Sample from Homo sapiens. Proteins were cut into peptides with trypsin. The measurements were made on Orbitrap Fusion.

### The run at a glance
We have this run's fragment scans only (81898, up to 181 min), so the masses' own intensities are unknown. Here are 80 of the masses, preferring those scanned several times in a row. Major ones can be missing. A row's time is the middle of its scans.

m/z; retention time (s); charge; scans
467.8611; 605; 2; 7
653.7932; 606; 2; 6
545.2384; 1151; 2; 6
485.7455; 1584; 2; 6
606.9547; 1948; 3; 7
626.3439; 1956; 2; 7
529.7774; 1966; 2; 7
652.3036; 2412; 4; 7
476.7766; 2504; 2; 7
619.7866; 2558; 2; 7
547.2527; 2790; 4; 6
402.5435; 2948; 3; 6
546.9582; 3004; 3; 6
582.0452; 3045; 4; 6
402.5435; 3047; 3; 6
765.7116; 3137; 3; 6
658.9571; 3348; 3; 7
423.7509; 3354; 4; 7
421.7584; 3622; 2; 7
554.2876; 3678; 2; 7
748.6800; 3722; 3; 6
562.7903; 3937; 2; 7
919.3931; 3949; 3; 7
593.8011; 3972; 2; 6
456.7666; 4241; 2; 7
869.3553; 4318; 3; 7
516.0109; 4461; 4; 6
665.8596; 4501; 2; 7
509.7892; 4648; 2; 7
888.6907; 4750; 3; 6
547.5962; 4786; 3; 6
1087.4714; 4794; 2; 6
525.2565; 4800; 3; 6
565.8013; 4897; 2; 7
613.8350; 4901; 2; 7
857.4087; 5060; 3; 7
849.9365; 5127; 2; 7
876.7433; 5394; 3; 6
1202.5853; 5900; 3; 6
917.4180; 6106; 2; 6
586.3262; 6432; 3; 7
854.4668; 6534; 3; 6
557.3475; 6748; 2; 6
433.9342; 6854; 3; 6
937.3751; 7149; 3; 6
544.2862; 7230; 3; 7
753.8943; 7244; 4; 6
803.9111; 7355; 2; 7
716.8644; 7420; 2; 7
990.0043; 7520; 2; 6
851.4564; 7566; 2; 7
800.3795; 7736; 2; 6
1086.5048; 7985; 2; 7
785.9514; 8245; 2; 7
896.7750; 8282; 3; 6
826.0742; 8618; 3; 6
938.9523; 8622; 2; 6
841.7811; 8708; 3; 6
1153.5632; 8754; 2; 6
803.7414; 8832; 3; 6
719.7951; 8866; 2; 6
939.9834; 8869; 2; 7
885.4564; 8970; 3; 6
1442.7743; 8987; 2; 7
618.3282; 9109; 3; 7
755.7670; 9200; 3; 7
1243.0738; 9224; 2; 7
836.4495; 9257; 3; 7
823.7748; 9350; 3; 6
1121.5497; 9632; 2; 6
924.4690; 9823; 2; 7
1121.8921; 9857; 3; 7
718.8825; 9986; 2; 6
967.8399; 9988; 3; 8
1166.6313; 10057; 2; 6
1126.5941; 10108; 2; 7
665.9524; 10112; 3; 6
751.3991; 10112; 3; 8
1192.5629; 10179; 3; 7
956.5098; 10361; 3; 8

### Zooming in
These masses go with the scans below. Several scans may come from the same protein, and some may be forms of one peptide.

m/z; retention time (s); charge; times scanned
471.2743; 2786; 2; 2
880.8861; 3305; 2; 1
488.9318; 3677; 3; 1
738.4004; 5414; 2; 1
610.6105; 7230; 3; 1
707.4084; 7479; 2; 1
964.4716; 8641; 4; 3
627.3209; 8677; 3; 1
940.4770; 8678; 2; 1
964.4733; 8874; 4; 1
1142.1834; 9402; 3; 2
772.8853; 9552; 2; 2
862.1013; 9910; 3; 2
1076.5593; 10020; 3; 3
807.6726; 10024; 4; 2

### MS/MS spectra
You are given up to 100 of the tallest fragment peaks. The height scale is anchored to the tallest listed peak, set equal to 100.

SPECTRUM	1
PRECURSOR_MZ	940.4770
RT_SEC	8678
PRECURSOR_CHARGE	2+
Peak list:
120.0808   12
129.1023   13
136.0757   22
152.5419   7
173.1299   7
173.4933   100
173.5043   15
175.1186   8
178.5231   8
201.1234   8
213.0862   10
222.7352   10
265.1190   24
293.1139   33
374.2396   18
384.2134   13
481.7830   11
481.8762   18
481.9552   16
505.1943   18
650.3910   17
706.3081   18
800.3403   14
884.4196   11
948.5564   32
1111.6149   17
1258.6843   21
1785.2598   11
Plausible peptides: {"YEETVFYGLQYILNK": "90%"}
Annotation: 374.2396 y3, 650.3910 y5, 948.5564 y8, 1111.6149 y9, 1258.6843 y10, 293.1139 b2, 129.1023 y1-H2O, 505.1943 b4-H2O, 265.1190 a2, 173.1299 int. TV-CO, 201.1234 int. TV, 120.0808 Imm-F, 136.0757 Imm-Y

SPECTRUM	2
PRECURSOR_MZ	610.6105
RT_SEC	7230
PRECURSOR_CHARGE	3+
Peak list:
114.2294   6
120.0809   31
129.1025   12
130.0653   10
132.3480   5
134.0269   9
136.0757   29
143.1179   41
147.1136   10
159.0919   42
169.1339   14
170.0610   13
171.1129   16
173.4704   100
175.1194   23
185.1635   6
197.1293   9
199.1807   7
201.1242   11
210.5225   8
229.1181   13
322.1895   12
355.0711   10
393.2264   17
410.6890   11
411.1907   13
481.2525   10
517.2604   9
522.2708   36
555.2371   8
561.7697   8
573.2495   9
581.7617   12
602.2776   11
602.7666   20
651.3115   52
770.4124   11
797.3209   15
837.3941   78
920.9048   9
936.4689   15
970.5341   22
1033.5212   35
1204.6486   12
Plausible peptides: {"AVYSTNC(cm)PVWEEAFR": "99%"}
Annotation: 175.1194 y1, 322.1895 y2, 393.2264 y3, 522.2708 y4, 651.3115 y5, 837.3941 y6, 936.4689 y7, 1033.5212 y8, 517.2604 y8++, 171.1129 b2, 797.3209 b7, 410.6890 y6-NH3++, 143.1179 a2, 169.1339 int. PV-CO, 197.1293 int. PV, 120.0809 Imm-F, 136.0757 Imm-Y, 159.0919 Imm-W

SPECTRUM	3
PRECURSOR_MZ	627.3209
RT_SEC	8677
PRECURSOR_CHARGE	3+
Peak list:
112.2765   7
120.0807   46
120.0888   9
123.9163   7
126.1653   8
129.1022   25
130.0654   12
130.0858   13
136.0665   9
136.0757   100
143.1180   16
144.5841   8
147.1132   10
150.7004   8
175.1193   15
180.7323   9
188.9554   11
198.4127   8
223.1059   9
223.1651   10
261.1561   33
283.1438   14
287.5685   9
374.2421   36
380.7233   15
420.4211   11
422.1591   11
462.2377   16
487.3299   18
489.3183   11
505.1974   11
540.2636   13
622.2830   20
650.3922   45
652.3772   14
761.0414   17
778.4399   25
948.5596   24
Same neutral mass as scan 1, in a different charge state and at about the same time. The peaks in common include that scan's y3, y5 and y8.
Plausible peptides: {"YEETVFYGLQYILNK": "99%"}
Annotation: 147.1132 y1, 261.1561 y2, 374.2421 y3, 487.3299 y4, 650.3922 y5, 778.4399 y6, 948.5596 y8, 422.1591 b3, 622.2830 b5, 129.1022 y1-H2O, 130.0858 y1-NH3, 505.1974 b4-H2O, 462.2377 int. YGLQ, 120.0807 Imm-F, 136.0757 Imm-Y

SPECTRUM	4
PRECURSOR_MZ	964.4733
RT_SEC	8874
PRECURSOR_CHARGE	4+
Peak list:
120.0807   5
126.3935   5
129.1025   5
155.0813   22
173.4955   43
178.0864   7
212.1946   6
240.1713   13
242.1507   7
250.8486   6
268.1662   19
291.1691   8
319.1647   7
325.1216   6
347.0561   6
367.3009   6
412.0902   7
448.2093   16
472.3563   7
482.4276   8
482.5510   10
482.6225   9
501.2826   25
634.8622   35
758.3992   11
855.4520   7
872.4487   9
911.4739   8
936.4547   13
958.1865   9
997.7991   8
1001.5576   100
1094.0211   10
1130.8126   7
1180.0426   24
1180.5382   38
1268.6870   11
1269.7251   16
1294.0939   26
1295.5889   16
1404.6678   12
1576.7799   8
Plausible peptides: no reliable match

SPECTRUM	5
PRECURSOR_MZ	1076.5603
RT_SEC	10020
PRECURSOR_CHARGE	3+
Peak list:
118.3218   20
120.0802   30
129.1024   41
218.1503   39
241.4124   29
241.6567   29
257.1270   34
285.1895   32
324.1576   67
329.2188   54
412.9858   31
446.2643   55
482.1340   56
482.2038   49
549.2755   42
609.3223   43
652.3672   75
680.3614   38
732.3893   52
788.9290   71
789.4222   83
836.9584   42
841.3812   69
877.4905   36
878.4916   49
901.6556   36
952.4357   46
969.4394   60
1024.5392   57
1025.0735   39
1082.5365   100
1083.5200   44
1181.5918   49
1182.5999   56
Plausible peptides: {"KTVPPEPGAPVDFQLLTQQVIQC(cm)AYDIAK": "90%"}
Annotation: 218.1503 y2, 446.2643 y4, 609.3223 y5, 680.3614 y6, 841.3812 y7, 969.4394 y8, 1082.5365 y9, 1181.5918 y10, 329.2188 b3, 652.3672 b6, 877.4905 b9, 732.3893 b14++, 788.9290 b15++, 129.1024 y1-H2O, 789.4222 b8-NH3, 836.9584 b16-NH3++, 257.1270 int. QQ, 324.1576 int. PPE, 120.0802 Imm-F, 1182.5999 y10 M+1

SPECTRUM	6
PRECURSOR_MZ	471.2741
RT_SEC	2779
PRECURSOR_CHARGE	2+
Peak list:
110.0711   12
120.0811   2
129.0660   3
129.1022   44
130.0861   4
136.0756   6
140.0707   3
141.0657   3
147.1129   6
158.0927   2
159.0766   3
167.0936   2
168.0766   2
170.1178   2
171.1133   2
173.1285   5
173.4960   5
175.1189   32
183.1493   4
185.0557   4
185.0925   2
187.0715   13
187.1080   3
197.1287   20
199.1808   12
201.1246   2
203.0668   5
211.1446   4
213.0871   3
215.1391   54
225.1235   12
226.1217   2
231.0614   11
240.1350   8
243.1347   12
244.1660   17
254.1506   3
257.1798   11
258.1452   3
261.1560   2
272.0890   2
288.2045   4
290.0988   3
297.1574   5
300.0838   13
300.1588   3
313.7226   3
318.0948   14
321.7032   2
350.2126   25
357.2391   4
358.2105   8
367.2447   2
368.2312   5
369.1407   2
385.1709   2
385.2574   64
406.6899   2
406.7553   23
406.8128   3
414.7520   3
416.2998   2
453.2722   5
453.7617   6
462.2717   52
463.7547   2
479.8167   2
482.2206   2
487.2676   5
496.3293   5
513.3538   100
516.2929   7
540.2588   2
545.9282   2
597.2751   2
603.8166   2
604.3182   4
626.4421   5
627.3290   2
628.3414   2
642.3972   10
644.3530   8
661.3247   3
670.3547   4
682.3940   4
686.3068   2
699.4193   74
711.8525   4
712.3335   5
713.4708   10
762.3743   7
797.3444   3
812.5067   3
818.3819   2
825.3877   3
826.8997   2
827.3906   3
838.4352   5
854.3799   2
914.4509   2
Plausible peptides: {"ELGEKPLR": "99%"}
Annotation: 175.1189 y1, 288.2045 y2, 385.2574 y3, 513.3538 y4, 257.1798 y4++, 642.3972 y5, 321.7032 y5++, 699.4193 y6, 350.2126 y6++, 812.5067 y7, 406.7553 y7++, 243.1347 b2, 300.1588 b3, 158.0927 y1-NH3, 367.2447 y3-H2O, 368.2312 y3-NH3, 496.3293 y4-NH3, 682.3940 y6-NH3, 225.1235 b2-H2O, 215.1391 a2, 462.2717 precursor-H2O++, 159.0766 int. GE-CO, 171.1133 int. LG, 183.1493 int. PL-CO, 187.0715 int. GE, 211.1446 int. PL, 240.1350 int. EK-H2O, 258.1452 int. EK

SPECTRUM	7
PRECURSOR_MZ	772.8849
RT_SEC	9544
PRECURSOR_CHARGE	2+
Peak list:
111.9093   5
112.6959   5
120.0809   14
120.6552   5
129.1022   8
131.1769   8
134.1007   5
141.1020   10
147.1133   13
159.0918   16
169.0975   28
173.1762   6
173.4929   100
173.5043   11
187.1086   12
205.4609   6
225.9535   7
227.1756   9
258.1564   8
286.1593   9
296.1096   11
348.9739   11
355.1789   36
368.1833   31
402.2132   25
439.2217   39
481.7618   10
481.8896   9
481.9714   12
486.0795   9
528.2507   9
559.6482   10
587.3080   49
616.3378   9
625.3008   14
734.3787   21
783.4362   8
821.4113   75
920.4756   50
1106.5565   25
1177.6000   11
Plausible peptides: {"(fo)-ELPAWVSFPDVEK": "90%"}
Annotation: 147.1133 y1, 587.3080 y5, 734.3787 y6, 821.4113 y7, 920.4756 y8, 1106.5565 y9, 1177.6000 y10, 368.1833 b3, 439.2217 b4, 625.3008 b5, 129.1022 y1-H2O, 141.1020 int. PA-CO, 169.0975 int. PA, 187.1086 int. VS, 286.1593 int. WV, 355.1789 int. PAW, 120.0809 Imm-F, 159.0918 Imm-W

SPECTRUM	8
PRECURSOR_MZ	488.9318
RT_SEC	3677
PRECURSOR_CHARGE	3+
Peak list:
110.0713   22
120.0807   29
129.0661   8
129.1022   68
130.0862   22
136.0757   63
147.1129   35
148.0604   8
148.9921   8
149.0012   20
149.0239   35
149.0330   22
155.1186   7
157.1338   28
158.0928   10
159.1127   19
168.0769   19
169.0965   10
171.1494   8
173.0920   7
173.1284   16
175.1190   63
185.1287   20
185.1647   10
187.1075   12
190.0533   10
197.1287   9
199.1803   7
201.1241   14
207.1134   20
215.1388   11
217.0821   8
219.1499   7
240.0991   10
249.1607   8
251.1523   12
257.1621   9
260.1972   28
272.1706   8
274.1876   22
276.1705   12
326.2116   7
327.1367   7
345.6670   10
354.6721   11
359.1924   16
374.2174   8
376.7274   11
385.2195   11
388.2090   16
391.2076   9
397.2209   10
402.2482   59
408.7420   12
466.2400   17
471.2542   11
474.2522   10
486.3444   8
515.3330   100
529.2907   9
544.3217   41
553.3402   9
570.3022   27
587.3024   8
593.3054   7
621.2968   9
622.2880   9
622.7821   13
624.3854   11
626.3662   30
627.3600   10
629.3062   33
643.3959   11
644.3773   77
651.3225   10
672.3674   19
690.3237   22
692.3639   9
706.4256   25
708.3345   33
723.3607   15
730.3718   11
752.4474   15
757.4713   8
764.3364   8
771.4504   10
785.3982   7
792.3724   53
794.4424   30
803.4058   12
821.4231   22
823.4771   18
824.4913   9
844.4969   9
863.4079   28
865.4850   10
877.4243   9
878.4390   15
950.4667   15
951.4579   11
Plausible peptides: {"K(fo)PHTESLELQVR": "30%", "KPHT(fo)ESLELQVR": "30%", "(fo)-KPHTESLELQVR": "15%", "KPHTES(fo)LELQVR": "5%", "none of these": "20%"}
The peaks do not settle the modification site.
Annotation for the first candidate: 175.1190 y1, 274.1876 y2, 402.2482 y3, 515.3330 y4, 644.3773 y5, 757.4713 y6, 844.4969 y7, 391.2076 b3, 621.2968 b5, 708.3345 b6, 354.6721 b6++, 821.4231 b7, 950.4667 b8, 158.0928 y1-NH3, 257.1621 y2-NH3, 385.2195 y3-NH3, 626.3662 y5-H2O, 627.3600 y5-NH3, 529.2907 y9-NH3++, 187.1075 b3-H2O++, 474.2522 b4-H2O, 690.3237 b6-H2O, 345.6670 b6-H2O++, 803.4058 b7-H2O, 587.3024 b10-H2O++, 129.1022 a1, 593.3054 a5, 110.0713 Imm-H

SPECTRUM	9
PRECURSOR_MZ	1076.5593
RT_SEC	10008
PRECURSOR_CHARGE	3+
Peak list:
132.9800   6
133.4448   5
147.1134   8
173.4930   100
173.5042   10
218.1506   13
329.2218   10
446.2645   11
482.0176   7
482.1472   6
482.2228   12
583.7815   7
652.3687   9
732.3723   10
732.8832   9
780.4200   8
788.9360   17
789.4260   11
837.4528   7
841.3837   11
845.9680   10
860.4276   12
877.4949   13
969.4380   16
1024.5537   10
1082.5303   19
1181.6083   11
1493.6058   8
The same precursor as scan 5 and at about the same time. Recurring here: scan 5's b14++, b15++, y2, y4, y7, y8, y9 and y10.
Plausible peptides: {"KTVPPEPGAPVDFQLLTQQVIQC(cm)AYDIAK": "90%"}
Annotation: 147.1134 y1, 218.1506 y2, 446.2645 y4, 841.3837 y7, 969.4380 y8, 1082.5303 y9, 1181.6083 y10, 329.2218 b3, 652.3687 b6, 877.4949 b9, 732.3723 b14++, 788.9360 b15++, 789.4260 b8-NH3, 780.4200 b15-NH3++

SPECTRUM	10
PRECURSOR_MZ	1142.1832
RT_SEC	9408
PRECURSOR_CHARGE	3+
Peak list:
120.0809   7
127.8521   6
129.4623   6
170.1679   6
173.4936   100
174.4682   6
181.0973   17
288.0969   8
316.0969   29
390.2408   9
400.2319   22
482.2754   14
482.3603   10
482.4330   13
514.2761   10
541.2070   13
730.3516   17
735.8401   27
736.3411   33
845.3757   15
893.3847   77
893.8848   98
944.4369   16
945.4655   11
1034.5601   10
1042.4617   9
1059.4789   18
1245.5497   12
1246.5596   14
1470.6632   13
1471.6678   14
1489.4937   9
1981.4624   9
Plausible peptides: {"ILYLDSSEIC(cm)FPTVPGC(cm)PGAWDVDSENPQR": "90%"}
Annotation: 400.2319 y3, 514.2761 y4, 730.3516 y6, 845.3757 y7, 944.4369 y8, 1059.4789 y9, 1245.5497 y10, 1470.6632 y13, 735.8401 y13++, 893.3847 y16++, 390.2408 b3, 1034.5601 b9, 1042.4617 y9-NH3, 316.0969 int. PGC(cm), 541.2070 int. PGC(cm)PGA, 120.0809 Imm-F, 736.3411 y13++ M+1, 893.8848 y16++ M+1, 1246.5596 y10 M+1, 1471.6678 y13 M+1

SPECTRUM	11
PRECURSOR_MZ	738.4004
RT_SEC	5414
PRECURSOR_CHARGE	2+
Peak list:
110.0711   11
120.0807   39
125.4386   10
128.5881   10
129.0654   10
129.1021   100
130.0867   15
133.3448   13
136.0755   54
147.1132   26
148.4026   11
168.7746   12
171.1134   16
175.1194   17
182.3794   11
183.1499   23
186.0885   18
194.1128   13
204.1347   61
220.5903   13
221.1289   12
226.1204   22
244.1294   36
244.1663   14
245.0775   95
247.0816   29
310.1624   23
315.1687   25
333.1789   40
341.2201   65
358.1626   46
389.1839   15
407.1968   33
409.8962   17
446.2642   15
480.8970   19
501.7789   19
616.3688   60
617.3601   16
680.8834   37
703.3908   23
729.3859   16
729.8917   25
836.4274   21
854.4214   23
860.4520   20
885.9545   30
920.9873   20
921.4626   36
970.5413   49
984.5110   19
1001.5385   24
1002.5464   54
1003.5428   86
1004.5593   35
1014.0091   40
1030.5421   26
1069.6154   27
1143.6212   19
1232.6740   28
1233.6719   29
Plausible peptides: {"DKYVK(bio)GLIEGK": "90%"}
Annotation: 147.1132 y1, 204.1347 y2, 333.1789 y3, 446.2642 y4, 616.3688 y6, 970.5413 y7, 1069.6154 y8, 1232.6740 y9, 680.8834 y10++, 244.1294 b2, 407.1968 b3, 1030.5421 b7, 1143.6212 b8, 129.1021 y1-H2O, 130.0867 y1-NH3, 315.1687 y3-H2O, 226.1204 b2-H2O, 389.1839 b3-H2O, 1002.5464 a7, 729.8917 precursor-NH3++, 136.0755 Imm-Y, 1233.6719 y9 M+1

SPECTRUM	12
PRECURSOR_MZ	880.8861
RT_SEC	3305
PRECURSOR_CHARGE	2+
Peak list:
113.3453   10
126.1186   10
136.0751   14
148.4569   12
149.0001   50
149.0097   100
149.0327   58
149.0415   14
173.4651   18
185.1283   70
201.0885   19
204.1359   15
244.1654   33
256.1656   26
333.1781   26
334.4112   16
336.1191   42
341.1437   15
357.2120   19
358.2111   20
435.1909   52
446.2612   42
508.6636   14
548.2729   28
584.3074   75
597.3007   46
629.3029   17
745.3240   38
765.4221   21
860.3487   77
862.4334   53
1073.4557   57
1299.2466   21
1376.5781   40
Plausible peptides: {"IAAESSENVDC(cm)PENPK": "99%"}
Annotation: 244.1654 y2, 358.2111 y3, 584.3074 y5, 745.3240 y6, 860.3487 y7, 1073.4557 y9, 1376.5781 y12, 185.1283 b2, 256.1656 b3

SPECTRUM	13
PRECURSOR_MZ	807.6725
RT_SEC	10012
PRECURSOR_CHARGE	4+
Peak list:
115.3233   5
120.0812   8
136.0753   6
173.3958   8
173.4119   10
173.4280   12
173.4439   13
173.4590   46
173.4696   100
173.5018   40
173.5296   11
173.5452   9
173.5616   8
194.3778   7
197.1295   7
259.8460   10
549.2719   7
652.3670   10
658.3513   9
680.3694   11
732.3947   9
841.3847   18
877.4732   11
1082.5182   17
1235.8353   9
The same neutral mass as scan 5, at another charge and at about the same time. The peaks in common include that scan's b6, b9, b14++, y6, y7 and y9.
Plausible peptides: {"KTVPPEPGAPVDFQLLTQQVIQC(cm)AYDIAK": "60%", "none of these": "40%"}
Annotation: 680.3694 y6, 841.3847 y7, 1082.5182 y9, 652.3670 b6, 877.4732 b9, 732.3947 b14++, 549.2719 int. PPEPGA, 120.0812 Imm-F, 136.0753 Imm-Y

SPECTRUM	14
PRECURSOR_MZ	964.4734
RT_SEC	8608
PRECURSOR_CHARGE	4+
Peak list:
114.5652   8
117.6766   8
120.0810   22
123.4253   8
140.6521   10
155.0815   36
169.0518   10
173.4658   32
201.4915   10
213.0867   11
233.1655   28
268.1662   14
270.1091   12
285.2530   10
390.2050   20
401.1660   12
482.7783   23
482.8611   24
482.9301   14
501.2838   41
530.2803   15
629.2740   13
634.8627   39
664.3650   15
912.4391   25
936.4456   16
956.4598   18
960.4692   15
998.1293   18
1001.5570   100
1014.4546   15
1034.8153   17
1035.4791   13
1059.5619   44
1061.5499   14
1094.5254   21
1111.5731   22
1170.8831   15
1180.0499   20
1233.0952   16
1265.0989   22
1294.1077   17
Plausible peptides: {"FLELGK(cm)EEDFHPELESLDGDLDPGLPSTEDVILK": "30%", "none of these": "70%"}
Annotation: 1001.5570 y9, 501.2838 y9++, 634.8627 y12++, 390.2050 b3, 936.4456 b15++, 1180.0499 b20++, 1294.1077 b22++, 233.1655 a2, 268.1662 int. PGL, 270.1091 int. DPG, 120.0810 Imm-F

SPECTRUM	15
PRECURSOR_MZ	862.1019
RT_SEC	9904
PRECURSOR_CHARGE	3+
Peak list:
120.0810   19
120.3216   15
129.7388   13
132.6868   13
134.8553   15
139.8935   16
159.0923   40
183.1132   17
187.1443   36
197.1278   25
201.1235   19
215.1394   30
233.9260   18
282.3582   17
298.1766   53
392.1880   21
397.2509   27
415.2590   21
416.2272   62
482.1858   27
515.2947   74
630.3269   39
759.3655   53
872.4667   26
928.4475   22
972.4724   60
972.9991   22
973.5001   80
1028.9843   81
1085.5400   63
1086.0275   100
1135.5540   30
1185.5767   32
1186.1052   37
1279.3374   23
Plausible peptides: {"LTTVLNSGFLDEWLTLEDVPSGR + a sodium ion in place of a proton (+21.982 Da) (site open)": "40%", "none of these": "60%"}
Annotation: 416.2272 y4, 515.2947 y5, 630.3269 y6, 759.3655 y7, 973.5001 y9, 928.4475 y16++, 1028.9843 y18++, 1085.5400 y19++, 1185.5767 y21++, 215.1394 b2, 415.2590 b4, 197.1278 b2-H2O, 298.1766 b3-H2O, 397.2509 b4-H2O, 187.1443 a2, 183.1132 int. TV-H2O, 201.1235 int. TV, 120.0810 Imm-F, 159.0923 Imm-W

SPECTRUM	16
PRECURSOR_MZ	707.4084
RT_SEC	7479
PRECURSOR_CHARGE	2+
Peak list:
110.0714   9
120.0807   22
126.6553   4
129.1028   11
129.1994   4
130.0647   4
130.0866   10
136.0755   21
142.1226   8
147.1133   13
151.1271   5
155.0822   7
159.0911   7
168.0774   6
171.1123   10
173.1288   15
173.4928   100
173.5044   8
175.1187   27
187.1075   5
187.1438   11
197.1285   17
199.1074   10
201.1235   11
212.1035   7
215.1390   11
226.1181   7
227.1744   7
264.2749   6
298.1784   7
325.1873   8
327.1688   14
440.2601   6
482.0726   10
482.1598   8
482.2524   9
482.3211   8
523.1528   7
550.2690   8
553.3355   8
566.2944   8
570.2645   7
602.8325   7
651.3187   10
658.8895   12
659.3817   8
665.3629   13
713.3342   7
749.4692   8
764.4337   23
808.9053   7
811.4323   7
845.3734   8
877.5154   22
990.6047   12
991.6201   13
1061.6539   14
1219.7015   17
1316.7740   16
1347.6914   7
Plausible peptides: {"PPSAAILVVYLDR": "99%"}
Annotation: 175.1187 y1, 566.2944 y4, 665.3629 y5, 764.4337 y6, 877.5154 y7, 990.6047 y8, 1061.6539 y9, 1219.7015 y11, 1316.7740 y12, 658.8895 y12++, 749.4692 b8, 327.1688 int. PSAA, 553.3355 int. PSAAIL, 136.0755 Imm-Y

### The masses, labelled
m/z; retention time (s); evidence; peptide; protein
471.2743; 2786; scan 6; ELGEKPLR; ESYT1
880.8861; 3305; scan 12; IAAESSENVDC(cm)PENPK; LRRFIP1
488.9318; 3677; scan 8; K(fo)PHTESLELQVR (site uncertain); ESYT1
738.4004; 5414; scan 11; DKYVK(bio)GLIEGK; ESYT1
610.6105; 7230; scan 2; AVYSTNC(cm)PVWEEAFR; ESYT1
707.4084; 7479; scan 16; PPSAAILVVYLDR; ESYT1
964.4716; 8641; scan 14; FLELGK(cm)EEDFHPELESLDGDLDPGLPSTEDVILK (only a guess); GIT1, if the peptide is right
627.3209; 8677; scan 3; YEETVFYGLQYILNK; NAMPT
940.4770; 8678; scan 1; YEETVFYGLQYILNK; NAMPT
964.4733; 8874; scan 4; unassigned; -
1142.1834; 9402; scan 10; ILYLDSSEIC(cm)FPTVPGC(cm)PGAWDVDSENPQR; ESYT1
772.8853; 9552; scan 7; (fo)-ELPAWVSFPDVEK; ESYT1
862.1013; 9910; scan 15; LTTVLNSGFLDEWLTLEDVPSGR with a sodium ion in place of a proton (+21.982 Da) (unlocalised) (only a guess); ESYT1, if the peptide is right
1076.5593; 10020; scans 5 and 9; KTVPPEPGAPVDFQLLTQQVIQC(cm)AYDIAK; GIT1
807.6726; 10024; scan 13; KTVPPEPGAPVDFQLLTQQVIQC(cm)AYDIAK (uncertain); GIT1, if the peptide is right

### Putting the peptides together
- Scans 2, 6, 7, 8, 10, 11 and 16: 7 peptides of Extended synaptotagmin-1 (ESYT1, Q9BSJ8). These scans cover residues 126-138, 185-192, 345-355, 474-486, 516-530, 595-624 and 855-866 of its 1104 residues. Scan 15 may belong here too.